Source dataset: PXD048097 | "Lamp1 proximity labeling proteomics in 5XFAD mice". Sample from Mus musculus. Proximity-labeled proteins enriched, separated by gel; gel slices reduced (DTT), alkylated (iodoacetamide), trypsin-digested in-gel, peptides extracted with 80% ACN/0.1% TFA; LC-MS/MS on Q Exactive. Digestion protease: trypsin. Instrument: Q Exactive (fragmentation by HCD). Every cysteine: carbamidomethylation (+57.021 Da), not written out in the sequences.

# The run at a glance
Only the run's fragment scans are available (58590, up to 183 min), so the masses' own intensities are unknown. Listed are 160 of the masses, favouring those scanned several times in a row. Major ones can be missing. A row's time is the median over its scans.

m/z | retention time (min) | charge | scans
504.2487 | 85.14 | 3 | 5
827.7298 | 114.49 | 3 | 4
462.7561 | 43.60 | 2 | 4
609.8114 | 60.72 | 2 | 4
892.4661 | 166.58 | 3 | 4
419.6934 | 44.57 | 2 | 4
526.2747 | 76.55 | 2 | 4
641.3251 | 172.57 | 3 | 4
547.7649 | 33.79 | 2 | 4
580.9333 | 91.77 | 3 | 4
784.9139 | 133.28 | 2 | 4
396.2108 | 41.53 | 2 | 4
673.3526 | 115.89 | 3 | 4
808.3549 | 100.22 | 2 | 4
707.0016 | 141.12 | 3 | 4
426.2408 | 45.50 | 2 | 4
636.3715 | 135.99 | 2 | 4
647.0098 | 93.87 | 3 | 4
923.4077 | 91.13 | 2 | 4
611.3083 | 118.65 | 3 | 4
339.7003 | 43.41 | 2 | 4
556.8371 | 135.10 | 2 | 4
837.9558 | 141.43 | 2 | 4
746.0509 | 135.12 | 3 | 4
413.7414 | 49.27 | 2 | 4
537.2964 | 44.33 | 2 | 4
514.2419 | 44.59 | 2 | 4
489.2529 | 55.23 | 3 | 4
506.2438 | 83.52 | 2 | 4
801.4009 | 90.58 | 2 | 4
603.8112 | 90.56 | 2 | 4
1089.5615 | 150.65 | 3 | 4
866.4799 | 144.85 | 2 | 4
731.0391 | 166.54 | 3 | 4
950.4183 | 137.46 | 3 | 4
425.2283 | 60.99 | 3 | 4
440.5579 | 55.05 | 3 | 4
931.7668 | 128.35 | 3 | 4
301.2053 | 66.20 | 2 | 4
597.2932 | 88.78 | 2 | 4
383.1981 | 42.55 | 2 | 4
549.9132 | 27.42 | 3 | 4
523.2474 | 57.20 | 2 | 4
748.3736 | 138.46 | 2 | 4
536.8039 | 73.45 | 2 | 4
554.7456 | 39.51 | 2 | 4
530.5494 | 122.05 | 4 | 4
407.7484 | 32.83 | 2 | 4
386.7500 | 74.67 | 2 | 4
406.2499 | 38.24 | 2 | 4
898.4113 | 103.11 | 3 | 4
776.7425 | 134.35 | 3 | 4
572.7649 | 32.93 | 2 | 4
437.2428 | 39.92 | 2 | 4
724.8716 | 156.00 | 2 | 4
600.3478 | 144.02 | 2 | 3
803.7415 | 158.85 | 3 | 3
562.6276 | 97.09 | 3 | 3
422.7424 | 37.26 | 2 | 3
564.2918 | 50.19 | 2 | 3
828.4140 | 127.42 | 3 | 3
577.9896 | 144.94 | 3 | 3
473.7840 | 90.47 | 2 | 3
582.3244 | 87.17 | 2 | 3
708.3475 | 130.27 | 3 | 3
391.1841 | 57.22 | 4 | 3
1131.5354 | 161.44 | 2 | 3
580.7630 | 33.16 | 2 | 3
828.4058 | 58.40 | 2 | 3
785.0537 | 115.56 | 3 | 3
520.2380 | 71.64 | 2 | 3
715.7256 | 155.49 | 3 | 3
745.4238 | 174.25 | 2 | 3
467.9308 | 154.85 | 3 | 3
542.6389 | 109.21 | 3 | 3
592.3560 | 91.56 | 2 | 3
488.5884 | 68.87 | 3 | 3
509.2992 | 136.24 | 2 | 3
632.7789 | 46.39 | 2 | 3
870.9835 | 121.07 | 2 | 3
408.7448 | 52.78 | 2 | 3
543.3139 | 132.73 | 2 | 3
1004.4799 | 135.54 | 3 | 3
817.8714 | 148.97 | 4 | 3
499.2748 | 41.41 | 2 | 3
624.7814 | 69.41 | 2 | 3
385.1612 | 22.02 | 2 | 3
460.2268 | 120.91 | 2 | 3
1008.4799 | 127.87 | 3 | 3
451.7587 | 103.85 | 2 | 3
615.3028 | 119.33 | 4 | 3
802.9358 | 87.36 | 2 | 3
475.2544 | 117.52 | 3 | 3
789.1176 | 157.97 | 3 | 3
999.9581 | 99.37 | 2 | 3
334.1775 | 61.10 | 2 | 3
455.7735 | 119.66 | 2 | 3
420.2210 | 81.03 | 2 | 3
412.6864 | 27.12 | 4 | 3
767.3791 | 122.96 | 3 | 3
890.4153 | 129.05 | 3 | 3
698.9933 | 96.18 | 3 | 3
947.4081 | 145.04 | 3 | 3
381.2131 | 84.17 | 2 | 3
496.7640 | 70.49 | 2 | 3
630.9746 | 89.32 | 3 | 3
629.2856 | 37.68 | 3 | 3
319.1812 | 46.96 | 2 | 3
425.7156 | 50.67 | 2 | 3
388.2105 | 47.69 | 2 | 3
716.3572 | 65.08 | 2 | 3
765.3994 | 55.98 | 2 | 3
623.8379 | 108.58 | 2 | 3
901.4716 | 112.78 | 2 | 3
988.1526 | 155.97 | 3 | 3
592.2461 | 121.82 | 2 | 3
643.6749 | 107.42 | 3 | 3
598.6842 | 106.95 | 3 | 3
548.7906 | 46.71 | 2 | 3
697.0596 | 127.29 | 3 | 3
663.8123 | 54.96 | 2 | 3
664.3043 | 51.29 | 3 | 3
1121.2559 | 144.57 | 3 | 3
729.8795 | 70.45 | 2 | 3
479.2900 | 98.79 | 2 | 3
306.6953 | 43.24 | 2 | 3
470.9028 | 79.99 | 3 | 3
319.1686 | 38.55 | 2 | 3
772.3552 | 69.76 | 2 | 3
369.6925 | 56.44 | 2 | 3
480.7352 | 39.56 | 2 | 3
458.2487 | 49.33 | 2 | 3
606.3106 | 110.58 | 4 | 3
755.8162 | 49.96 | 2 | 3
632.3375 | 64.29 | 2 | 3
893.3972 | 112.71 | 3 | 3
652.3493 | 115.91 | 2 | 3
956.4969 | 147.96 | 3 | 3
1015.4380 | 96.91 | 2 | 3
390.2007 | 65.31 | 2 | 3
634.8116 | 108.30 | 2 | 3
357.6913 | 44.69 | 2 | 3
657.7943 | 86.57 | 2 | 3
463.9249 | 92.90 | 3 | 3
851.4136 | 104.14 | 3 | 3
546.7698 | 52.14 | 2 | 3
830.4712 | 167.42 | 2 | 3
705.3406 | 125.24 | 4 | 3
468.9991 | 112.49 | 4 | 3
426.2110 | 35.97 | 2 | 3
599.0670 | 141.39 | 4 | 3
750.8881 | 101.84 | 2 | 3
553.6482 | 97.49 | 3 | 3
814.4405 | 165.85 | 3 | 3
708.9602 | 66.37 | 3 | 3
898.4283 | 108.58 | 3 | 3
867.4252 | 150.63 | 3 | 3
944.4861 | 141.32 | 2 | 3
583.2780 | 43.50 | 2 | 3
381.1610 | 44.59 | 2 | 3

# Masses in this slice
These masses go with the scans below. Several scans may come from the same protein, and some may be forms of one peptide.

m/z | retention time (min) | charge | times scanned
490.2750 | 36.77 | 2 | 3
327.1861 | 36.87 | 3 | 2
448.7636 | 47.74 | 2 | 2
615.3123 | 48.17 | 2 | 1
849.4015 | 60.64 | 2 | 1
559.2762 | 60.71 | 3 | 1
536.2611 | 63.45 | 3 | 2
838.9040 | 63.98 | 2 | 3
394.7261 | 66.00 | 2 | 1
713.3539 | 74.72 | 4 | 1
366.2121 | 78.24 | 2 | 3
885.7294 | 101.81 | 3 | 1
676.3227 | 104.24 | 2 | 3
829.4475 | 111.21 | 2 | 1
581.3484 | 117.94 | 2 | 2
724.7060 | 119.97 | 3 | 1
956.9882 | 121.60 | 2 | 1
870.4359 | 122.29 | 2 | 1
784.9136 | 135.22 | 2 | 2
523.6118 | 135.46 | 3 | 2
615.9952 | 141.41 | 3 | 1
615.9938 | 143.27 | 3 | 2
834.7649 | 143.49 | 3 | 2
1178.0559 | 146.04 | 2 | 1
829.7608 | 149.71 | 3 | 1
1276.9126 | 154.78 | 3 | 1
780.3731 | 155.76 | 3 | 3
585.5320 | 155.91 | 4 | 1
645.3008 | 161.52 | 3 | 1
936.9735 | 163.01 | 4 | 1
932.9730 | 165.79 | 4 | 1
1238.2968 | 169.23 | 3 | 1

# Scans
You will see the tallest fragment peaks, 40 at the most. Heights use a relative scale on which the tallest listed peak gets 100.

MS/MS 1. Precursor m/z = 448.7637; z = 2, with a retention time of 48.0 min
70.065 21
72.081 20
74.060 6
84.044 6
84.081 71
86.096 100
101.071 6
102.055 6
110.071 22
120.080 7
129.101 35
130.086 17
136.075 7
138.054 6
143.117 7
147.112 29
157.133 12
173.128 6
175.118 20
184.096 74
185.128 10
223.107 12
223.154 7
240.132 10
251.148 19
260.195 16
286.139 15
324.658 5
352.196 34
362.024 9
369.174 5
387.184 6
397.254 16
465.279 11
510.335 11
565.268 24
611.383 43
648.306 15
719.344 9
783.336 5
First choice: DGTIIHLK - 0.50; DGITIHLK - 0.25
The peaks leave doubt about the order of one residue pair.
Source protein: Tyrosine-protein phosphatase non-receptor type 6 (Ptpn6, P29351), if the peptide is right
Matched peaks (first sequence): [(147.112, "y1+ +K"), (260.195, "y2+ +L"), (397.254, "y3+ +H"), (510.335, "y4+ +I"), (387.184, "b4+"), (129.101, "y1-H2O+"), (130.086, "y1-NH3+"), (369.174, "b4-H2O+"), (465.279, "int. TIIH"), (74.060, "Imm-T"), (84.081, "Imm-K-NH3"), (86.096, "Imm-L/I"), (110.071, "Imm-H")]

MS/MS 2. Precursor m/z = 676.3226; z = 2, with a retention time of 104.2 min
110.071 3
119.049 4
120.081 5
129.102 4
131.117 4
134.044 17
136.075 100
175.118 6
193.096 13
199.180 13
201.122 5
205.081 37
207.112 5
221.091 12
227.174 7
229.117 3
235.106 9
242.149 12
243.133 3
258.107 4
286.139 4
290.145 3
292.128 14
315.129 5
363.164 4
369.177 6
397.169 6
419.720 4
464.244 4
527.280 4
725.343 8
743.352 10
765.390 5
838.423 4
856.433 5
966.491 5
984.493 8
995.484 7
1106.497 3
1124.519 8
First choice: IQEGVESLAGYAD - 0.99
Source protein: Propionyl-CoA carboxylase beta chain, mitochondrial (Pccb, Q99MN9)
Matched peaks: [(134.044, "y1+ +D"), (205.081, "y2+ +A"), (242.149, "b2+ +IQ"), (527.280, "b5+ +EGV"), (743.352, "b7+ +ES"), (856.433, "b8+ +L"), (984.493, "b10+ +AG"), (725.343, "b7-H2O+"), (838.423, "b8-H2O+"), (966.491, "b10-H2O+"), (193.096, "int. GY-CO"), (201.122, "int. SL"), (207.112, "int. YA-CO"), (221.091, "int. GY"), (229.117, "int. VE"), (235.106, "int. YA"), (258.107, "int. QE"), (286.139, "int. EGV"), (292.128, "int. AGY"), (315.129, "int. QEG"), (363.164, "int. AGYA"), (136.075, "Imm-Y")]

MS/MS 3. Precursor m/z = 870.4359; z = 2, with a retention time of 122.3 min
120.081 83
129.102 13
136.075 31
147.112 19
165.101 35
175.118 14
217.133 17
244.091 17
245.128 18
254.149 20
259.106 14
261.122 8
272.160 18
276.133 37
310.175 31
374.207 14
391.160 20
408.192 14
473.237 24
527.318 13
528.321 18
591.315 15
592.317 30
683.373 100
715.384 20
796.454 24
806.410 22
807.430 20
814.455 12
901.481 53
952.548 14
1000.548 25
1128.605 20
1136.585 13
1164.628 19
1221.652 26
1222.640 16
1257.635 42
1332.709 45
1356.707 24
First choice: FQDQGPDGVLPLYYK - 0.99
Source protein: Biotin--protein ligase (Hlcs, Q920N2)
Matched peaks: [(147.112, "y1+ +K"), (310.175, "y2+ +Y"), (473.237, "y3+ +Y"), (683.373, "y5+ +PL"), (796.454, "y6+ +L"), (952.548, "y8+ +GV"), (1164.628, "y10+ +PD"), (1221.652, "y11+ +G"), (276.133, "b2+ +FQ"), (391.160, "b3+ +D"), (129.102, "y1-H2O+"), (259.106, "b2-NH3+"), (244.091, "int. QD"), (374.207, "int. PLY"), (120.081, "Imm-F"), (136.075, "Imm-Y")]

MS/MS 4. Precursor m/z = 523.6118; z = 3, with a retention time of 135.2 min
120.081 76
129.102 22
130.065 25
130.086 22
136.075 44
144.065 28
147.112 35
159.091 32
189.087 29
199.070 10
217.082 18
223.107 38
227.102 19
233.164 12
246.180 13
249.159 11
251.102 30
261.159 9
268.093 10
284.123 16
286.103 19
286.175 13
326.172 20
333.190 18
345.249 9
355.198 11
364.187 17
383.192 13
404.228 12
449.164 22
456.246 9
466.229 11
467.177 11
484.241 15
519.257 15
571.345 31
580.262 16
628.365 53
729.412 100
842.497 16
First choice: DTSYLFITGPEVVK - 0.99
Source protein: Propionyl-CoA carboxylase beta chain, mitochondrial (Pccb, Q99MN9)
Matched peaks: [(147.112, "y1+ +K"), (246.180, "y2+ +V"), (345.249, "y3+ +V"), (571.345, "y5+ +PE"), (286.175, "y5++"), (628.365, "y6+ +G"), (729.412, "y7+ +T"), (842.497, "y8+ +I"), (217.082, "b2+ +DT"), (467.177, "b4+ +SY"), (580.262, "b5+ +L"), (129.102, "y1-H2O+"), (130.086, "y1-NH3+"), (199.070, "b2-H2O+"), (286.103, "b3-H2O+"), (449.164, "b4-H2O+"), (189.087, "a2+"), (223.107, "int. SY-CO"), (227.102, "int. PE"), (233.164, "int. LF-CO"), (251.102, "int. SY"), (261.159, "int. LF"), (284.123, "int. GPE"), (326.172, "int. PEV"), (364.187, "int. SYL"), (383.192, "int. GPEV"), (120.081, "Imm-F"), (136.075, "Imm-Y")]

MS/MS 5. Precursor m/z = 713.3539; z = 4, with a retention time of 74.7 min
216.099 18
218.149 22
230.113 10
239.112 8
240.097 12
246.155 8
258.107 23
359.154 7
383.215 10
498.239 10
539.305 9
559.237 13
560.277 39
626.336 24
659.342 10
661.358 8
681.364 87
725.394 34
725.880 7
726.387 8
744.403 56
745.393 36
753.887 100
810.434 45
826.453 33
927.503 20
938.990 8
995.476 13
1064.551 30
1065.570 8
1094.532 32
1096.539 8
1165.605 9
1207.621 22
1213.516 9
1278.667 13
First choice: SVTNEDVTQEQLGGAK(+27.99)THTTVSGVAHR - 0.40
Source protein: Propionyl-CoA carboxylase beta chain, mitochondrial (Pccb, Q99MN9), if the peptide is right
Matched peaks: [(383.215, "y3+ +AHR"), (539.305, "y5+ +GV"), (626.336, "y6+ +S"), (725.394, "y7+ +V"), (826.453, "y8+ +T"), (927.503, "y9+ +T"), (1064.551, "y10+ +H"), (1165.605, "y11+ +T"), (661.358, "y12++ +K(+27.99)"), (753.887, "y15++ +GGA"), (810.434, "y16++ +L"), (938.990, "y18++ +EQ"), (1213.516, "b11-H2O+"), (216.099, "int. TN"), (230.113, "int. TQ"), (239.112, "int. TH"), (240.097, "int. QE-H2O"), (258.107, "int. QE"), (359.154, "int. TQE")]

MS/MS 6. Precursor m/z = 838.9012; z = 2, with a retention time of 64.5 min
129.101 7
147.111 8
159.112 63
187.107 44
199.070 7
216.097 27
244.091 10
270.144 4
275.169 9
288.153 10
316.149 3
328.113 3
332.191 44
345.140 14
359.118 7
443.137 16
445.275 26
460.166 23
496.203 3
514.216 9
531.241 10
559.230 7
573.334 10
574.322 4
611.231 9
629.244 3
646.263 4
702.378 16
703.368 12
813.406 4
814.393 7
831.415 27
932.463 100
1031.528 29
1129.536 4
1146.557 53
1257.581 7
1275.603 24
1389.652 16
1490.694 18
First choice: SVTNEDVTQ(+0.98)EQLGGAK - 0.70; SVTNEDVTQEQ(+0.98)LGGAK - 0.25
Too few site-determining ions to place the modification firmly.
Source protein: Propionyl-CoA carboxylase beta chain, mitochondrial (Pccb, Q99MN9)
Matched peaks (first sequence): [(147.111, "y1+ +K"), (275.169, "y3+ +GA"), (332.191, "y4+ +G"), (445.275, "y5+ +L"), (573.334, "y6+ +Q"), (702.378, "y7+ +E"), (831.415, "y8+ +Q(+0.98)"), (932.463, "y9+ +T"), (1031.528, "y10+ +V"), (1146.557, "y11+ +D"), (1275.603, "y12+ +E"), (1389.652, "y13+ +N"), (1490.694, "y14+ +T"), (187.107, "b2+ +SV"), (288.153, "b3+ +T"), (531.241, "b5+ +NE"), (646.263, "b6+ +D"), (129.101, "y1-H2O+"), (813.406, "y8-H2O+"), (814.393, "y8-NH3+"), (1129.536, "y11-NH3+"), (1257.581, "y12-H2O+"), (270.144, "b3-H2O+"), (514.216, "b5-NH3+"), (629.244, "b6-NH3+"), (159.112, "a2+"), (216.097, "int. TN"), (244.091, "int. NE"), (316.149, "int. DVT"), (345.140, "int. TNE"), (359.118, "int. NED"), (460.166, "int. TNED")]

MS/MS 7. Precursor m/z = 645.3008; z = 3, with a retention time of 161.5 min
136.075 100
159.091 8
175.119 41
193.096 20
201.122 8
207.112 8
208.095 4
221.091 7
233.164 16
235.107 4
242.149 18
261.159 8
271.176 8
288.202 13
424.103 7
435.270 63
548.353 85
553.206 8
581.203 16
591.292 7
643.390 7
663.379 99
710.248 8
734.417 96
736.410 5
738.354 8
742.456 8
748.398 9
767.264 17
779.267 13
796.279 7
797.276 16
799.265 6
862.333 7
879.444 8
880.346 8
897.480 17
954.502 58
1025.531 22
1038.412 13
First choice: IQEGVESLAGYADIFLR with an iron(III) ion in place of three protons (+52.911 Da); the site is not settled - 0.90
Source protein: Propionyl-CoA carboxylase beta chain, mitochondrial (Pccb, Q99MN9)
Matched peaks: [(175.119, "y1+ +R"), (288.202, "y2+ +L"), (435.270, "y3+ +F"), (548.353, "y4+ +I"), (663.379, "y5+ +D"), (734.417, "y6+ +A"), (897.480, "y7+ +Y"), (954.502, "y8+ +G"), (1025.531, "y9+ +A"), (242.149, "b2+ +IQ"), (424.103, "b3+ +E(+52.91)"), (271.176, "y2-NH3+"), (193.096, "int. GY-CO"), (201.122, "int. SL"), (207.112, "int. YA-CO"), (221.091, "int. GY"), (233.164, "int. IF-CO"), (235.107, "int. YA"), (261.159, "int. IF"), (136.075, "Imm-Y")]

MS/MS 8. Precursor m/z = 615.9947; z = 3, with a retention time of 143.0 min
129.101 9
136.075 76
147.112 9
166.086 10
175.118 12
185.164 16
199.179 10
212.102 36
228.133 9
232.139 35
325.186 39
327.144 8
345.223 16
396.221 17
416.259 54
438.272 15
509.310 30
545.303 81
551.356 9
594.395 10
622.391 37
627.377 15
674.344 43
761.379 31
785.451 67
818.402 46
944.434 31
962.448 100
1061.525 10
First choice: APNILLYVGSGSEEALGR - 0.99
Source protein: Biotin--protein ligase (Hlcs, Q920N2)
Matched peaks: [(175.118, "y1+ +R"), (232.139, "y2+ +G"), (345.223, "y3+ +L"), (416.259, "y4+ +A"), (545.303, "y5+ +E"), (674.344, "y6+ +E"), (761.379, "y7+ +S"), (818.402, "y8+ +G"), (962.448, "y10+ +GS"), (1061.525, "y11+ +V"), (396.221, "b4+"), (509.310, "b5+ +L"), (622.391, "b6+ +L"), (785.451, "b7+ +Y"), (944.434, "y10-H2O+"), (594.395, "a6+"), (212.102, "int. PN"), (228.133, "int. NI"), (325.186, "int. PNI"), (438.272, "int. PNIL"), (551.356, "int. PNILL"), (136.075, "Imm-Y")]

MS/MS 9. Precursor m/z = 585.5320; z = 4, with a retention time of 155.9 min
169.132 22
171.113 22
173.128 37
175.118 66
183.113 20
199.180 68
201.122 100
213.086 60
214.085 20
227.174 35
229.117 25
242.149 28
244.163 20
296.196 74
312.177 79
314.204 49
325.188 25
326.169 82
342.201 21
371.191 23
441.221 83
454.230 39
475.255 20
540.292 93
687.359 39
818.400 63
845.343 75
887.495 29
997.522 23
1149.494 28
First choice: ISLLLDPGSFM(+15.99)ESDMFVEHR - 0.90
Source protein: Propionyl-CoA carboxylase beta chain, mitochondrial (Pccb, Q99MN9)
Matched peaks: [(175.118, "y1+ +R"), (312.177, "y2+ +H"), (441.221, "y3+ +E"), (540.292, "y4+ +V"), (687.359, "y5+ +F"), (818.400, "y6+ +M"), (1149.494, "y9+ +ESD"), (201.122, "b2+ +IS"), (314.204, "b3+ +L"), (183.113, "b2-H2O+"), (296.196, "b3-H2O+"), (173.128, "a2+"), (199.180, "int. LL-CO"), (213.086, "int. DP"), (227.174, "int. LL"), (229.117, "int. LD"), (326.169, "int. LDP"), (342.201, "int. LLD")]

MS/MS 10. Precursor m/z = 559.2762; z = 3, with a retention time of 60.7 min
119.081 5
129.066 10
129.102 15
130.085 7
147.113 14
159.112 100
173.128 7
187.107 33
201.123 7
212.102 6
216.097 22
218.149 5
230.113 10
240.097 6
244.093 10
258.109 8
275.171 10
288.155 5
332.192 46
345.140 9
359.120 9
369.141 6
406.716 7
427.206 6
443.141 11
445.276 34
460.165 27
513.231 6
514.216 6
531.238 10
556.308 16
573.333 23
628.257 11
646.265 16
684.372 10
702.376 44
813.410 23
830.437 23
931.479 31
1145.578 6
First choice: SVTNEDVTQEQLGGAK - 0.99
Source protein: Propionyl-CoA carboxylase beta chain, mitochondrial (Pccb, Q99MN9)
Matched peaks: [(147.113, "y1+ +K"), (218.149, "y2+ +A"), (275.171, "y3+ +G"), (332.192, "y4+ +G"), (445.276, "y5+ +L"), (573.333, "y6+ +Q"), (702.376, "y7+ +E"), (830.437, "y8+ +Q"), (931.479, "y9+ +T"), (1145.578, "y11+ +DV"), (187.107, "b2+ +SV"), (288.155, "b3+ +T"), (531.238, "b5+ +NE"), (646.265, "b6+ +D"), (129.102, "y1-H2O+"), (130.085, "y1-NH3+"), (201.123, "y2-NH3+"), (556.308, "y6-NH3+"), (684.372, "y7-H2O+"), (813.410, "y8-NH3+"), (406.716, "y8-H2O++"), (513.231, "b5-H2O+"), (514.216, "b5-NH3+"), (628.257, "b6-H2O+"), (159.112, "a2+"), (129.066, "int. GA"), (212.102, "int. TQ-H2O"), (216.097, "int. TN"), (230.113, "int. TQ"), (240.097, "int. QE-H2O"), (244.093, "int. NE"), (258.109, "int. QE"), (345.140, "int. TNE"), (359.120, "int. NED"), (460.165, "int. TNED")]

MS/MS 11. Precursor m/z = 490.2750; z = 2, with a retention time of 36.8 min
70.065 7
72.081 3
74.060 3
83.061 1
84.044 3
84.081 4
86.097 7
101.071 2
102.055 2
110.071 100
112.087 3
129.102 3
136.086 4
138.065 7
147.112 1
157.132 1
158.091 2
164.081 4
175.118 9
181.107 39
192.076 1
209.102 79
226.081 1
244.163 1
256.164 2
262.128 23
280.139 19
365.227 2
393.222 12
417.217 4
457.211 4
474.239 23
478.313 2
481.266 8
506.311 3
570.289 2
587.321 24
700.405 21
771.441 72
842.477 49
First choice: HAALLGGGQR - 0.99
Source protein: Propionyl-CoA carboxylase beta chain, mitochondrial (Pccb, Q99MN9)
Matched peaks: [(175.118, "y1+ +R"), (417.217, "y4+ +GGQ"), (474.239, "y5+ +G"), (587.321, "y6+ +L"), (700.405, "y7+ +L"), (771.441, "y8+ +A"), (842.477, "y9+ +A"), (209.102, "b2+ +HA"), (280.139, "b3+ +A"), (393.222, "b4+ +L"), (158.091, "y1-NH3+"), (457.211, "y5-NH3+"), (262.128, "b3-H2O+"), (181.107, "a2+"), (365.227, "a4+"), (481.266, "precursor-H2O++"), (256.164, "int. AAL"), (84.044, "Imm-Q-NH3"), (86.097, "Imm-L/I"), (101.071, "Imm-Q"), (110.071, "Imm-H"), (112.087, "Imm-R-NH3")]

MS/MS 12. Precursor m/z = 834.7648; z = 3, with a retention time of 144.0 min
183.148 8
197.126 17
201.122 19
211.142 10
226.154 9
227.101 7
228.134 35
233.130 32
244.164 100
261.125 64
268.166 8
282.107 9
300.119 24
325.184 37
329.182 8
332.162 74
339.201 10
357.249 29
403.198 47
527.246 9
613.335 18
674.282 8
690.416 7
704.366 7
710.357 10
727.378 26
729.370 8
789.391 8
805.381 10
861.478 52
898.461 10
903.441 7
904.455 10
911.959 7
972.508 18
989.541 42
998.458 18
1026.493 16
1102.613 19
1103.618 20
First choice: M(+15.99)LAAPINPSDINM(+15.99)IQGNYGLLPK - 0.99
Source protein: Enoyl-[acyl-carrier-protein] reductase, mitochondrial (Mecr, Q9DCS3)
Matched peaks: [(244.164, "y2+ +PK"), (357.249, "y3+ +L"), (690.416, "y6+ +YGL"), (861.478, "y8+ +GN"), (989.541, "y9+ +Q"), (1102.613, "y10+ +I"), (261.125, "b2+ +M(+15.99)L"), (332.162, "b3+ +A"), (403.198, "b4+ +A"), (613.335, "b6+ +PI"), (727.378, "b7+ +N"), (1026.493, "b10+ +PSD"), (226.154, "y2-H2O+"), (972.508, "y9-NH3+"), (197.126, "b2-CH4SO+"), (268.166, "b3-CH4SO+"), (339.201, "b4-CH4SO+"), (710.357, "b7-NH3+"), (233.130, "a2+"), (183.148, "int. PI-CO"), (211.142, "int. PI"), (228.134, "int. IN"), (282.107, "int. PSD-H2O"), (300.119, "int. PSD"), (325.184, "int. PIN"), (527.246, "int. PSDIN"), (674.282, "int. PSDINM(+15.99)"), (1103.618, "y10+ 13C")]

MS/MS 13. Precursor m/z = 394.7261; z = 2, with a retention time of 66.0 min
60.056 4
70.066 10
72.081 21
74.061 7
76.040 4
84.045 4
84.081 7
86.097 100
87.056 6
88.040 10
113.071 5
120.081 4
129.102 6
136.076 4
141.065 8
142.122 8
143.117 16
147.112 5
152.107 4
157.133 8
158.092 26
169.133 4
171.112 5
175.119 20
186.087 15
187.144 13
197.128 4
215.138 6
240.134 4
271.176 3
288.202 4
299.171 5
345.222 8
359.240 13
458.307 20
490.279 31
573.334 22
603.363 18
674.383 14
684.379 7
First choice: NAIMAIR - 0.98
Source protein: Isocitrate dehydrogenase [NAD] subunit gamma 1, mitochondrial (Idh3g, P70404) (or a close relative)
Matched peaks: [(175.119, "y1+ +R"), (288.202, "y2+ +I"), (359.240, "y3+ +A"), (490.279, "y4+ +M"), (603.363, "y5+ +I"), (186.087, "b2+ +NA"), (299.171, "b3+ +I"), (87.056, "a1+"), (158.092, "a2+"), (271.176, "a3+"), (86.097, "Imm-L/I")]
Likely co-fragmented peptide: ITDIGIR (2+, m/z 394.24): b2+ 215.138, y3+ 345.222, y4+ 458.307, y5+ 573.334, y6+ 674.383

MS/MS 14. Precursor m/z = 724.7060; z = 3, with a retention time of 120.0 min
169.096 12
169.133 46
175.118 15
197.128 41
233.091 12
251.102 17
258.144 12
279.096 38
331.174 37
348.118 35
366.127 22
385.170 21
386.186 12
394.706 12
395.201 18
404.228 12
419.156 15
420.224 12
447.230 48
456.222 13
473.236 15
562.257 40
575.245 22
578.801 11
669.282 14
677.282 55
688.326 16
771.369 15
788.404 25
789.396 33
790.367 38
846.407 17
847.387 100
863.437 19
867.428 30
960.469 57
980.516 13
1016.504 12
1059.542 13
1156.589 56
First choice: IM(+15.99)DQAITVGAPVIGLN(+0.98)DSGGAR - 0.99
Source protein: Propionyl-CoA carboxylase beta chain, mitochondrial (Pccb, Q99MN9)
Matched peaks: [(175.118, "y1+ +R"), (447.230, "y5+"), (562.257, "y6+ +D"), (677.282, "y7+ +N(+0.98)"), (790.367, "y8+ +L"), (847.387, "y9+ +G"), (960.469, "y10+ +I"), (1059.542, "y11+ +V"), (1156.589, "y12+ +P"), (578.801, "y12++"), (575.245, "b5+"), (688.326, "b6+ +I"), (1016.504, "b10+"), (197.128, "b2-CH4SO+"), (771.369, "b7-H2O+"), (169.096, "int. AP"), (258.144, "int. TVG")]

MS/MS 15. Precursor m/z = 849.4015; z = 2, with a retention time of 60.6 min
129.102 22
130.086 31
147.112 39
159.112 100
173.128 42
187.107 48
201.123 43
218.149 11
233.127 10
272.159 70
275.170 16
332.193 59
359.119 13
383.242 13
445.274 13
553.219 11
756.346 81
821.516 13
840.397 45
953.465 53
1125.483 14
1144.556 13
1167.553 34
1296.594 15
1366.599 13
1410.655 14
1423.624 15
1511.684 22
Compared with scan 10, the neutral mass is about 21.98 Da heavier. Shared peaks include that scan's b2+, y1+, y2+, y3+, y4+ and y5+. Moved by the same mass: scan 10's y9+ to 953.465, y11+ to 1167.553.
First choice: SVTNEDVTQEQLGGAK, carrying a sodium ion in place of a proton (+21.982 Da) at an undetermined site - 0.90
Source protein: Propionyl-CoA carboxylase beta chain, mitochondrial (Pccb, Q99MN9)
Matched peaks: [(147.112, "y1+ +K"), (218.149, "y2+ +A"), (275.170, "y3+ +G"), (332.193, "y4+ +G"), (445.274, "y5+ +L"), (953.465, "y9+"), (1167.553, "y11+ +DV"), (1296.594, "y12+ +E"), (1410.655, "y13+ +N"), (1511.684, "y14+ +T"), (756.346, "y14++"), (187.107, "b2+ +SV"), (1366.599, "b12+"), (1423.624, "b13+ +G"), (129.102, "y1-H2O+"), (130.086, "y1-NH3+"), (201.123, "y2-NH3+"), (159.112, "a2+"), (840.397, "precursor-H2O++"), (359.119, "int. NED")]

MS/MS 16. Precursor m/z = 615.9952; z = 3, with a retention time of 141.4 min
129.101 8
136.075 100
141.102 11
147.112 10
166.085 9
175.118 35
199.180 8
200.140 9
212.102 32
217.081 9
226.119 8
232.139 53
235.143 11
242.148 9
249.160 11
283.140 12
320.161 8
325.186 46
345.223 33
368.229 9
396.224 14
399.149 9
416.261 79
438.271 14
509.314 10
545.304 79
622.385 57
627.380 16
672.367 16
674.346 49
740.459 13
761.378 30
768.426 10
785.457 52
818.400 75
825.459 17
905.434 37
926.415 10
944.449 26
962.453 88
The same precursor as scan 8, but 2 min earlier. Shared peaks include that scan's y2+, y3+, y4+, y5+, y6+, y7+, y8+ and y10+.
First choice: APNILLYVGSGSEEALGR - 0.99
Source protein: Biotin--protein ligase (Hlcs, Q920N2)
Matched peaks: [(175.118, "y1+ +R"), (232.139, "y2+ +G"), (345.223, "y3+ +L"), (416.261, "y4+ +A"), (545.304, "y5+ +E"), (674.346, "y6+ +E"), (761.378, "y7+ +S"), (818.400, "y8+ +G"), (905.434, "y9+ +S"), (962.453, "y10+ +G"), (283.140, "b3+ +APN"), (396.224, "b4+ +I"), (509.314, "b5+ +L"), (622.385, "b6+ +L"), (785.457, "b7+ +Y"), (944.449, "y10-H2O+"), (768.426, "b7-NH3+"), (141.102, "a2+"), (368.229, "a4+"), (212.102, "int. PN"), (217.081, "int. SE"), (242.148, "int. ALG"), (320.161, "int. YVG"), (325.186, "int. PNI"), (438.271, "int. PNIL"), (136.075, "Imm-Y")]

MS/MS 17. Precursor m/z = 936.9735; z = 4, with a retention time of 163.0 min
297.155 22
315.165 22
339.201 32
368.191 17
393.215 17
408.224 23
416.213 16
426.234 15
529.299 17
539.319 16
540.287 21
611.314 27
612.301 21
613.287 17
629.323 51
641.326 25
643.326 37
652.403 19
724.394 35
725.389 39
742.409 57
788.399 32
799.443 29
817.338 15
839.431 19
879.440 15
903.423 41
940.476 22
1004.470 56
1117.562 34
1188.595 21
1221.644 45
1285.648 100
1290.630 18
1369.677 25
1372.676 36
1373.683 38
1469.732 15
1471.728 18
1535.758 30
First choice: NVTASGVIPQISLIM(+15.99)GPCAGGAVYSPALTDFTFM(+15.99)VK - 0.90
Source protein: Propionyl-CoA carboxylase beta chain, mitochondrial (Pccb, Q99MN9)
Matched peaks: [(393.215, "y3+ +M(+15.99)VK"), (540.287, "y4+ +F"), (641.326, "y5+ +T"), (788.399, "y6+ +F"), (903.423, "y7+ +D"), (1004.470, "y8+ +T"), (1117.562, "y9+ +L"), (1188.595, "y10+ +A"), (1285.648, "y11+ +P"), (643.326, "y11++"), (1372.676, "y12+ +S"), (1535.758, "y13+ +Y"), (315.165, "b3+ +NVT"), (629.323, "b7+"), (742.409, "b8+ +I"), (839.431, "y7-CH4SO+"), (940.476, "y8-CH4SO+"), (1221.644, "y11-CH4SO+"), (297.155, "b3-H2O+"), (368.191, "b4-H2O+"), (611.314, "b7-H2O+"), (612.301, "b7-NH3+"), (724.394, "b8-H2O+"), (725.389, "b8-NH3+"), (339.201, "int. IPQ"), (426.234, "int. PQIS"), (539.319, "int. PQISL"), (652.403, "int. PQISLI"), (1373.683, "y12+ 13C")]

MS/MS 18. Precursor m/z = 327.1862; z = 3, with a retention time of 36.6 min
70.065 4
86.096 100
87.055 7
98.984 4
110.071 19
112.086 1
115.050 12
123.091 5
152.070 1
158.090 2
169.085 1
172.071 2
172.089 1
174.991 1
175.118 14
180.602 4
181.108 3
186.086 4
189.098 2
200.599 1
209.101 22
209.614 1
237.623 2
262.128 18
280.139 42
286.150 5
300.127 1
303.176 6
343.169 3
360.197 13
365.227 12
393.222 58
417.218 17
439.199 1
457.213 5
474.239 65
Same neutral mass as scan 11, in a different charge state and at about the same time. Recurring here: that scan's b2+, b3+, b4+, y1+, y4+ and y5+.
First choice: HAALLGGGQR - 0.99
Source protein: Propionyl-CoA carboxylase beta chain, mitochondrial (Pccb, Q99MN9)
Matched peaks: [(175.118, "y1+ +R"), (303.176, "y2+ +Q"), (360.197, "y3+ +G"), (180.602, "y3++"), (417.218, "y4+ +G"), (474.239, "y5+ +G"), (237.623, "y5++"), (209.101, "b2+ +HA"), (280.139, "b3+ +A"), (393.222, "b4+ +L"), (158.090, "y1-NH3+"), (286.150, "y2-NH3+"), (343.169, "y3-NH3+"), (172.089, "y3-NH3++"), (200.599, "y4-NH3++"), (457.213, "y5-NH3+"), (262.128, "b3-H2O+"), (181.108, "a2+"), (365.227, "a4+"), (87.055, "int. GG-CO"), (115.050, "int. GG"), (172.071, "int. GGG"), (186.086, "int. GQ"), (300.127, "int. GGGQ"), (86.096, "Imm-L/I"), (110.071, "Imm-H"), (112.086, "Imm-R-NH3")]

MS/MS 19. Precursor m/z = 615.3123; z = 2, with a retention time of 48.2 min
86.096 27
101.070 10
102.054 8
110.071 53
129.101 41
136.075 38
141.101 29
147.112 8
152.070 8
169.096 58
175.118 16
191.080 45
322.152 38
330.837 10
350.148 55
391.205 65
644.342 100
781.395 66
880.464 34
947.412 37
First choice: YWVHGGQQVR - 0.99
Source protein: Biotin--protein ligase (Hlcs, Q920N2)
Matched peaks: [(175.118, "y1+ +R"), (644.342, "y6+"), (781.395, "y7+ +H"), (391.205, "y7++"), (880.464, "y8+ +V"), (350.148, "b2+ +YW"), (322.152, "b5++ +VHG"), (101.070, "Imm-Q"), (110.071, "Imm-H"), (136.075, "Imm-Y")]

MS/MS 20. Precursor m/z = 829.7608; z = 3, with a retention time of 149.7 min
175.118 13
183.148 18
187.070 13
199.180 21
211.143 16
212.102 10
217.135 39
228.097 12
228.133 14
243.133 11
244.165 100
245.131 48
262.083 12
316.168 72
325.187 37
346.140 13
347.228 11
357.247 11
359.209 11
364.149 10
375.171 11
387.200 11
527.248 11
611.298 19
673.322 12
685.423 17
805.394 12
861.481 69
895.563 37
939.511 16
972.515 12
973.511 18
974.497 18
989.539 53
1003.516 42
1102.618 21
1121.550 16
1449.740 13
First choice: MLAAPINPSDIN(+0.98)M(+15.99)IQGNYGLLPK - 0.35; MLAAPIN(+0.98)PSDINM(+15.99)IQGNYGLLPK - 0.35; MLAAPINPSDINM(+15.99)IQGNYGLLPK picked at isotope +1 - 0.15
The extra dalton could be deamidation or an isotope peak.
Source protein: Enoyl-[acyl-carrier-protein] reductase, mitochondrial (Mecr, Q9DCS3)
Matched peaks (first sequence): [(244.165, "y2+ +PK"), (357.247, "y3+ +L"), (861.481, "y8+"), (989.539, "y9+ +Q"), (1102.618, "y10+ +I"), (245.131, "b2+ +ML"), (316.168, "b3+ +A"), (387.200, "b4+ +A"), (972.515, "y9-NH3+"), (217.135, "a2+"), (359.209, "a4+"), (183.148, "int. PI-CO"), (211.143, "int. PI"), (212.102, "int. NP"), (228.133, "int. IN"), (325.187, "int. PIN")]

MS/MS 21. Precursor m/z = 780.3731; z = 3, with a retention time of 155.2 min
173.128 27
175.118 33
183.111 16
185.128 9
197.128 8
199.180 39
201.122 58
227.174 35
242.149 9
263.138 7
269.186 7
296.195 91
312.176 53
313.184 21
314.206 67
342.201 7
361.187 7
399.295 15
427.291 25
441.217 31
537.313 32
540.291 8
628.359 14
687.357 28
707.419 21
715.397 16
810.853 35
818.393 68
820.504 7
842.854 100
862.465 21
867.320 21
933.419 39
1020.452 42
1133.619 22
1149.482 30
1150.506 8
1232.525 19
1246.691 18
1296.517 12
The same neutral mass as scan 9, at another charge. Shared peaks include scan 9's b3+, y1+, y2+, y3+, y4+, y5+, y6+ and y9+.
First choice: ISLLLDPGSFM(+15.99)ESDMFVEHR - 0.99
Source protein: Propionyl-CoA carboxylase beta chain, mitochondrial (Pccb, Q99MN9)
Matched peaks: [(175.118, "y1+ +R"), (312.176, "y2+ +H"), (441.217, "y3+ +E"), (540.291, "y4+ +V"), (687.357, "y5+ +F"), (818.393, "y6+ +M"), (933.419, "y7+ +D"), (1020.452, "y8+ +S"), (1149.482, "y9+ +E"), (1296.517, "y10+ +M(+15.99)"), (842.854, "y14++"), (201.122, "b2+ +IS"), (314.206, "b3+ +L"), (427.291, "b4+ +L"), (1232.525, "y10-CH4SO+"), (810.853, "y14-CH4SO++"), (183.111, "b2-H2O+"), (296.195, "b3-H2O+"), (173.128, "a2+"), (399.295, "a4+"), (199.180, "int. LL-CO"), (227.174, "int. LL"), (342.201, "int. LLD")]
Likely co-fragmented peptide: ALQLGTLFSPAEALK (2+, m/z 779.94): b2+ 185.128, b3+ 313.184, y6+ 628.359, y7+ 715.397, y8+ 862.465, y11+ 1133.619, y12+ 1246.691

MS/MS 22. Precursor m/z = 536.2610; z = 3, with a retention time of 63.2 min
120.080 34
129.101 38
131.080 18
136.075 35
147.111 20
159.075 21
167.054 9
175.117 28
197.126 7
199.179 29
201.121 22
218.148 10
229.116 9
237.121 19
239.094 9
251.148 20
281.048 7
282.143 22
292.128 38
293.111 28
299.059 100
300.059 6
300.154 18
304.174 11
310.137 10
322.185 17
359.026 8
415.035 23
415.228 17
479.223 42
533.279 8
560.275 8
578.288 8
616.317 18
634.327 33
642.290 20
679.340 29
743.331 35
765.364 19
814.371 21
First choice: HLAPGGTMVTYGGM(+15.99)AK - 0.99
Source protein: Enoyl-[acyl-carrier-protein] reductase, mitochondrial (Mecr, Q9DCS3)
Matched peaks: [(147.111, "y1+ +K"), (218.148, "y2+ +A"), (479.223, "y5+ +GGM(+15.99)"), (642.290, "y6+ +Y"), (743.331, "y7+ +T"), (251.148, "b2+ +HL"), (322.185, "b3+ +A"), (533.279, "b6+ +PGG"), (634.327, "b7+ +T"), (765.364, "b8+ +M"), (129.101, "y1-H2O+"), (201.121, "y2-NH3+"), (415.228, "y5-CH4SO+"), (578.288, "y6-CH4SO+"), (679.340, "y7-CH4SO+"), (304.174, "b3-H2O+"), (616.317, "b7-H2O+"), (136.075, "Imm-Y")]

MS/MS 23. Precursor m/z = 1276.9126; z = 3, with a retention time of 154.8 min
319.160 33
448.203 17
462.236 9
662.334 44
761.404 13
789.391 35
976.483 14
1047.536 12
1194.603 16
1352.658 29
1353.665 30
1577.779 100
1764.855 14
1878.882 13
First choice: QAIDDDCNQTGQM(+15.99)TAGLLDWPQGTFASQVTLEGDK picked at isotope +2 - 0.80
Source protein: Electron transfer flavoprotein subunit beta (Etfb, Q9DCW4), if the peptide is right
Matched peaks: [(319.160, "y3+ +GDK"), (448.203, "y4+ +E"), (662.334, "y6+ +TL"), (761.404, "y7+ +V"), (976.483, "y9+ +SQ"), (1047.536, "y10+ +A"), (1194.603, "y11+ +F"), (1352.658, "y13+ +GT"), (1577.779, "y15+ +PQ"), (789.391, "y15++"), (1878.882, "y17+ +DW"), (1353.665, "y13+ 13C")]

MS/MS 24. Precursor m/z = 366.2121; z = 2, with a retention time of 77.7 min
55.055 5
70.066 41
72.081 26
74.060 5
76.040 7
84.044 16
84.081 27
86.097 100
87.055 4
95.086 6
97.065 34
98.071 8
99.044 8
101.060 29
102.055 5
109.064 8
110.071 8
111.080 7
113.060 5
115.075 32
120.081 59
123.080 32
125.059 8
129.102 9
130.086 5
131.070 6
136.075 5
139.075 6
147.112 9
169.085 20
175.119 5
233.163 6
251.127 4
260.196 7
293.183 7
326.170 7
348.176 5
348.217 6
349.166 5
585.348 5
First choice: no peptide assigned

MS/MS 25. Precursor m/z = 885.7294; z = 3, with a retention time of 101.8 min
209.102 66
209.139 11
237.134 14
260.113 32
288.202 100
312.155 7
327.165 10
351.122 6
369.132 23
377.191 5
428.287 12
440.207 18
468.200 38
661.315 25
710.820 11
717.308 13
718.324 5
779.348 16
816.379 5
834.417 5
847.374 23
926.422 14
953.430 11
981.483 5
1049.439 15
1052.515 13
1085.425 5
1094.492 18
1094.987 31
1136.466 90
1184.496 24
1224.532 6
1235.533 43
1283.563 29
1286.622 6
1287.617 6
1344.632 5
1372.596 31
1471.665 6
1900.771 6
First choice: HACVPVDFEEVHVSSN(+0.98)ADEEDIR - 0.98
Source protein: Isocitrate dehydrogenase [NAD] subunit gamma 1, mitochondrial (Idh3g, P70404)
Matched peaks: [(288.202, "y2+ +IR"), (661.315, "y5+ +EED"), (847.374, "y7+ +AD"), (1049.439, "y9+ +SN(+0.98)"), (1136.466, "y10+ +S"), (1235.533, "y11+ +V"), (1372.596, "y12+ +H"), (1471.665, "y13+ +V"), (1094.492, "y19++"), (209.102, "b2+ +HA"), (369.132, "b3+ +C"), (468.200, "b4+ +V"), (779.348, "b7+ +PVD"), (926.422, "b8+ +F"), (1184.496, "b10+ +EE"), (1283.563, "b11+ +V"), (710.820, "b12++ +H"), (351.122, "b3-H2O+"), (440.207, "a4+"), (209.139, "int. VH-CO"), (237.134, "int. VH"), (312.155, "int. PVD"), (717.308, "int. PVDFEE"), (1094.987, "y19++ 13C")]

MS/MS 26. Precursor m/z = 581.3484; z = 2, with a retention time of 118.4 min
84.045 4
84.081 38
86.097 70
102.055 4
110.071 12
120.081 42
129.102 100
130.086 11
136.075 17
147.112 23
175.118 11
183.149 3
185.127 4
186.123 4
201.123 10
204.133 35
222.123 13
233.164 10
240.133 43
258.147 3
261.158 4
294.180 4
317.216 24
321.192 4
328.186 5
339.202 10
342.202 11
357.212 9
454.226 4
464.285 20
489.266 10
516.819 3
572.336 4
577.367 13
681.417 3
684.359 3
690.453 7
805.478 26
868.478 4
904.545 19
First choice: EKVDLLFLGK - 0.99
Source protein: Electron transfer flavoprotein subunit beta (Etfb, Q9DCW4)
Matched peaks: [(147.112, "y1+ +K"), (204.133, "y2+ +G"), (317.216, "y3+ +L"), (464.285, "y4+ +F"), (577.367, "y5+ +L"), (690.453, "y6+ +L"), (805.478, "y7+ +D"), (904.545, "y8+ +V"), (516.819, "y9++ +K"), (357.212, "b3+ +EKV"), (129.102, "y1-H2O+"), (130.086, "y1-NH3+"), (186.123, "y2-H2O+"), (240.133, "b2-H2O+"), (339.202, "b3-H2O+"), (454.226, "b4-H2O+"), (102.055, "a1+"), (572.336, "precursor-H2O++"), (233.164, "int. LF-CO"), (261.158, "int. LF"), (328.186, "int. VDL"), (342.202, "int. DLL"), (489.266, "int. DLLF"), (84.045, "Imm-E-H2O"), (84.081, "Imm-K-NH3"), (86.097, "Imm-L/I"), (120.081, "Imm-F")]

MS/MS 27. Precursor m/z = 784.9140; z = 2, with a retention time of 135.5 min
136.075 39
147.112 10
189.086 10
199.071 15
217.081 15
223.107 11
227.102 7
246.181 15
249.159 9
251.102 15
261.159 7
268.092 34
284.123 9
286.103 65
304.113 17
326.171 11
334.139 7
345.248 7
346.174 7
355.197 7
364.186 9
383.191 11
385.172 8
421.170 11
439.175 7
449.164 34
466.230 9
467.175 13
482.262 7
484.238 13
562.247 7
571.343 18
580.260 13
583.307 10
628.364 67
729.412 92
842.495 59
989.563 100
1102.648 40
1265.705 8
Same neutral mass as scan 4, in a different charge state and at about the same time. Shared peaks include scan 4's b5+, y1+, y2+, y3+, y5+, y6+, y7+ and y8+.
First choice: DTSYLFITGPEVVK - 0.99
Source protein: Propionyl-CoA carboxylase beta chain, mitochondrial (Pccb, Q99MN9)
Matched peaks: [(147.112, "y1+ +K"), (246.181, "y2+ +V"), (345.248, "y3+ +V"), (571.343, "y5+ +PE"), (628.364, "y6+ +G"), (729.412, "y7+ +T"), (842.495, "y8+ +I"), (989.563, "y9+ +F"), (1102.648, "y10+ +L"), (1265.705, "y11+ +Y"), (217.081, "b2+ +DT"), (304.113, "b3+ +S"), (467.175, "b4+ +Y"), (580.260, "b5+ +L"), (199.071, "b2-H2O+"), (286.103, "b3-H2O+"), (449.164, "b4-H2O+"), (562.247, "b5-H2O+"), (189.086, "a2+"), (223.107, "int. SY-CO"), (227.102, "int. PE"), (251.102, "int. SY"), (261.159, "int. LF"), (284.123, "int. GPE"), (326.171, "int. PEV"), (346.174, "int. SYL-H2O"), (364.186, "int. SYL"), (383.191, "int. GPEV"), (385.172, "int. TGPE"), (136.075, "Imm-Y")]

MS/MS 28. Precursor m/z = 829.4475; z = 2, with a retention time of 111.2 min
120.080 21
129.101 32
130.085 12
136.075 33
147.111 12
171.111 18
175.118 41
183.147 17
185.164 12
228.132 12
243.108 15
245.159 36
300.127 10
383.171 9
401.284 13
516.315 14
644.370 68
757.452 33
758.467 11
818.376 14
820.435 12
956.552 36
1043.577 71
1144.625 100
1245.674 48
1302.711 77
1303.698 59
First choice: IGGQGTTSQAIQDIIR - 0.99
Source protein: Isocitrate dehydrogenase [NAD] subunit gamma 1, mitochondrial (Idh3g, P70404)
Matched peaks: [(175.118, "y1+ +R"), (401.284, "y3+ +II"), (516.315, "y4+ +D"), (644.370, "y5+ +Q"), (757.452, "y6+ +I"), (956.552, "y8+ +QA"), (1043.577, "y9+ +S"), (1144.625, "y10+ +T"), (1245.674, "y11+ +T"), (171.111, "b2+ +IG"), (228.132, "b3+ +G"), (820.435, "precursor-H2O++"), (243.108, "int. GGQ"), (300.127, "int. GGQG")]

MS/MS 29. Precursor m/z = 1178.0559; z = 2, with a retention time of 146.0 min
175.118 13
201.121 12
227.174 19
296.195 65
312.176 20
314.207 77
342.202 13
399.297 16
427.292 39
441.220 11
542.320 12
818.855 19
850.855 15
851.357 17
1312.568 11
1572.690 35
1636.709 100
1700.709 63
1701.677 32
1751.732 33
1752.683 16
Against scan 9, the neutral mass is about 16.00 Da heavier. The peaks in common include scan 9's b2+, b3+, y1+, y2+ and y3+.
First choice: ISLLLDPGSFM(+15.99)ESDM(+15.99)FVEHR - 0.90
Source protein: Propionyl-CoA carboxylase beta chain, mitochondrial (Pccb, Q99MN9)
Matched peaks: [(175.118, "y1+ +R"), (312.176, "y2+ +H"), (441.220, "y3+ +E"), (1700.709, "y14+"), (850.855, "y14++"), (201.121, "b2+ +IS"), (314.207, "b3+ +L"), (427.292, "b4+ +L"), (1636.709, "y14-CH4SO+"), (818.855, "y14-CH4SO++"), (1751.732, "y15-CH4SO+"), (296.195, "b3-H2O+"), (399.297, "a4+"), (227.174, "int. LL"), (342.202, "int. LLD"), (851.357, "y14++ 13C")]

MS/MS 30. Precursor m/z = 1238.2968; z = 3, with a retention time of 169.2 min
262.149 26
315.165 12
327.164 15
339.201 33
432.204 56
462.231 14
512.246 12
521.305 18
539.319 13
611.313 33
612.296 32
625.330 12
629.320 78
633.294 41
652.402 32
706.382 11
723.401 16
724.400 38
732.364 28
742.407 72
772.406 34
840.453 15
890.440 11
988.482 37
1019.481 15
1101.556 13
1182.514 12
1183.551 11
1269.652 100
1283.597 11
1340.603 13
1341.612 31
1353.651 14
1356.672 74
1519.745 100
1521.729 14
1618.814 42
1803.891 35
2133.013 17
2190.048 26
Against scan 17, this peptide measures about 32.00 Da lighter. Recurring here: scan 17's b3+, b7+ and b8+.
First choice: NVTASGVIPQISLIMGPCAGGAVYSPALTDFTFMVK - 0.90
Source protein: Propionyl-CoA carboxylase beta chain, mitochondrial (Pccb, Q99MN9)
Matched peaks: [(625.330, "y5+"), (772.406, "y6+ +F"), (988.482, "y8+ +TD"), (1101.556, "y9+ +L"), (1269.652, "y11+ +PA"), (1356.672, "y12+ +S"), (1519.745, "y13+ +Y"), (1618.814, "y14+ +V"), (1803.891, "y17+ +GGA"), (315.165, "b3+ +NVT"), (629.320, "b7+"), (742.407, "b8+ +I"), (512.246, "b6-H2O+"), (611.313, "b7-H2O+"), (612.296, "b7-NH3+"), (724.400, "b8-H2O+"), (339.201, "int. IPQ"), (539.319, "int. PQISL"), (652.402, "int. PQISLI")]

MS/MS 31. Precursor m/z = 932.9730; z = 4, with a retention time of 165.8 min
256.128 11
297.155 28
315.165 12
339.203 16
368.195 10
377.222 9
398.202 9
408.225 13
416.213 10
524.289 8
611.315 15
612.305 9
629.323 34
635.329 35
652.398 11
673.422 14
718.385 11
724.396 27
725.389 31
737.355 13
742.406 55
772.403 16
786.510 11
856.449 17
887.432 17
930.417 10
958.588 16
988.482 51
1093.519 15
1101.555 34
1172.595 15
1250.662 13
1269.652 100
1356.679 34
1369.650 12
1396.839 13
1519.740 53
Compared with scan 17, the neutral mass is about 16.00 Da lighter. The peaks in common include scan 17's b3+, b7+ and b8+. Shifted by that mass: scan 17's y3+ to 377.222, y4+ to 524.289, y6+ to 772.403, y7+ to 887.432, y8+ to 988.482.
First choice: NVTASGVIPQISLIM(+15.99)GPCAGGAVYSPALTDFTFMVK - 0.90
Source protein: Propionyl-CoA carboxylase beta chain, mitochondrial (Pccb, Q99MN9)
Matched peaks: [(377.222, "y3+ +MVK"), (524.289, "y4+ +F"), (772.403, "y6+ +FT"), (887.432, "y7+ +D"), (988.482, "y8+ +T"), (1101.555, "y9+ +L"), (1172.595, "y10+ +A"), (1269.652, "y11+ +P"), (635.329, "y11++"), (1356.679, "y12+ +S"), (1519.740, "y13+ +Y"), (315.165, "b3+ +NVT"), (629.323, "b7+"), (742.406, "b8+ +I"), (297.155, "b3-H2O+"), (368.195, "b4-H2O+"), (611.315, "b7-H2O+"), (612.305, "b7-NH3+"), (724.396, "b8-H2O+"), (725.389, "b8-NH3+"), (256.128, "int. SPA"), (339.203, "int. IPQ"), (652.398, "int. PQISLI")]

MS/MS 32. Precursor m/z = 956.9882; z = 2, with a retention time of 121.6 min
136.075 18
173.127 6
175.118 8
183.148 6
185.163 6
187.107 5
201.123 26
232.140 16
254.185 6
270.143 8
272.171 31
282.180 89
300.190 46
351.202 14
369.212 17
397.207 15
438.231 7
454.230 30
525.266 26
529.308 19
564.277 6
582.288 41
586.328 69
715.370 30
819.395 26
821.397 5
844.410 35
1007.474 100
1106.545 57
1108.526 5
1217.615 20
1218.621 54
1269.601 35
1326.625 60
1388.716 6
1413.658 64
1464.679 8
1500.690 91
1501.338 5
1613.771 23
First choice: LSVLSSGYVYEEGPSLGR - 0.99
Source protein: Biotin--protein ligase (Hlcs, Q920N2)
Matched peaks: [(175.118, "y1+ +R"), (232.140, "y2+ +G"), (529.308, "y5+ +PSL"), (586.328, "y6+ +G"), (715.370, "y7+ +E"), (844.410, "y8+ +E"), (1007.474, "y9+ +Y"), (1106.545, "y10+ +V"), (1269.601, "y11+ +Y"), (1326.625, "y12+ +G"), (1413.658, "y13+ +S"), (1500.690, "y14+ +S"), (1613.771, "y15+ +L"), (201.123, "b2+ +LS"), (300.190, "b3+ +V"), (282.180, "b3-H2O+"), (173.127, "a2+"), (187.107, "int. SV"), (136.075, "Imm-Y")]

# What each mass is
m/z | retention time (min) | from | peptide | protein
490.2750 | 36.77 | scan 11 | HAALLGGGQR | Pccb
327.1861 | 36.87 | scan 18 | HAALLGGGQR | Pccb
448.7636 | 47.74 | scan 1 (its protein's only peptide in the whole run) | DGTIIHLK (uncertain) | Ptpn6, if the peptide is right (rests on one peptide)
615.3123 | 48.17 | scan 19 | YWVHGGQQVR | Hlcs
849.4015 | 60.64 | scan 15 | SVTNEDVTQEQLGGAK plus a sodium ion in place of a proton (+21.982 Da), site not determined | Pccb
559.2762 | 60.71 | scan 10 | SVTNEDVTQEQLGGAK | Pccb
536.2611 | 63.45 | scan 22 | HLAPGGTMVTYGGM(+15.99)AK | Mecr
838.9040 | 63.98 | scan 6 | SVTNEDVTQ(+0.98)EQLGGAK (site uncertain) | Pccb
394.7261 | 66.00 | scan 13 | NAIMAIR | Idh3g (or a close relative)
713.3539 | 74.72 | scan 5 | SVTNEDVTQEQLGGAK(+27.99)THTTVSGVAHR (only a guess) | Pccb, if the peptide is right
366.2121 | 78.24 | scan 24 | not assigned | -
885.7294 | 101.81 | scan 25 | HACVPVDFEEVHVSSN(+0.98)ADEEDIR | Idh3g
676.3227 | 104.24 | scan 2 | IQEGVESLAGYAD | Pccb
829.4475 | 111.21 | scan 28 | IGGQGTTSQAIQDIIR | Idh3g
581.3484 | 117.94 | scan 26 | EKVDLLFLGK | Etfb
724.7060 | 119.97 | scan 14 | IM(+15.99)DQAITVGAPVIGLN(+0.98)DSGGAR | Pccb
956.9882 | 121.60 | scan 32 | LSVLSSGYVYEEGPSLGR | Hlcs
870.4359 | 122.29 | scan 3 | FQDQGPDGVLPLYYK | Hlcs
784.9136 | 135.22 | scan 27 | DTSYLFITGPEVVK | Pccb
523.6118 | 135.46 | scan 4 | DTSYLFITGPEVVK | Pccb
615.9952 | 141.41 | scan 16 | APNILLYVGSGSEEALGR | Hlcs
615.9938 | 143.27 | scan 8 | APNILLYVGSGSEEALGR | Hlcs
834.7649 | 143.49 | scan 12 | M(+15.99)LAAPINPSDINM(+15.99)IQGNYGLLPK | Mecr
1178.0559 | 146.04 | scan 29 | ISLLLDPGSFM(+15.99)ESDM(+15.99)FVEHR | Pccb
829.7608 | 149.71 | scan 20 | MLAAPINPSDIN(+0.98)M(+15.99)IQGNYGLLPK (uncertain) | Mecr
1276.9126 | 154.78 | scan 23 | QAIDDDCNQTGQM(+15.99)TAGLLDWPQGTFASQVTLEGDK picked at isotope +2 (uncertain) | Etfb, if the peptide is right
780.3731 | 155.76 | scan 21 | ISLLLDPGSFM(+15.99)ESDMFVEHR | Pccb
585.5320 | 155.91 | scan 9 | ISLLLDPGSFM(+15.99)ESDMFVEHR | Pccb
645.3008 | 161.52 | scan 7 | IQEGVESLAGYADIFLR, carrying an iron(III) ion in place of three protons (+52.911 Da) at an undetermined site | Pccb
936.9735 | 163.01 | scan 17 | NVTASGVIPQISLIM(+15.99)GPCAGGAVYSPALTDFTFM(+15.99)VK | Pccb
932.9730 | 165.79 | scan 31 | NVTASGVIPQISLIM(+15.99)GPCAGGAVYSPALTDFTFMVK | Pccb
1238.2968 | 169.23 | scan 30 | NVTASGVIPQISLIMGPCAGGAVYSPALTDFTFMVK | Pccb

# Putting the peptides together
- Scans 2, 4, 6, 7, 9, 10, 11, 14, 15, 17, 18, 21, 27, 29, 30 and 31: 8 peptides of Propionyl-CoA carboxylase beta chain, mitochondrial (Pccb, Q99MN9). These scans cover residues 46-55, 72-91 and 146-250 of its 541 residues. Scan 5 may belong here too.
- Scans 3, 8, 16, 19 and 32: 4 peptides of Biotin--protein ligase (Hlcs, Q920N2). These scans cover residues 160-177, 281-298 and 647-671 of its 722 residues.
- Scans 12, 20 and 22: 2 peptides of Enoyl-[acyl-carrier-protein] reductase, mitochondrial (Mecr, Q9DCS3). These scans cover residues 77-99 and 275-290 of its 373 residues.
- Scans 13, 25 and 28: 3 peptides of Isocitrate dehydrogenase [NAD] subunit gamma 1, mitochondrial (Idh3g, P70404). These scans cover residues 79-108 and 366-381 of its 393 residues. 1 of the peptides could also come from a close relative.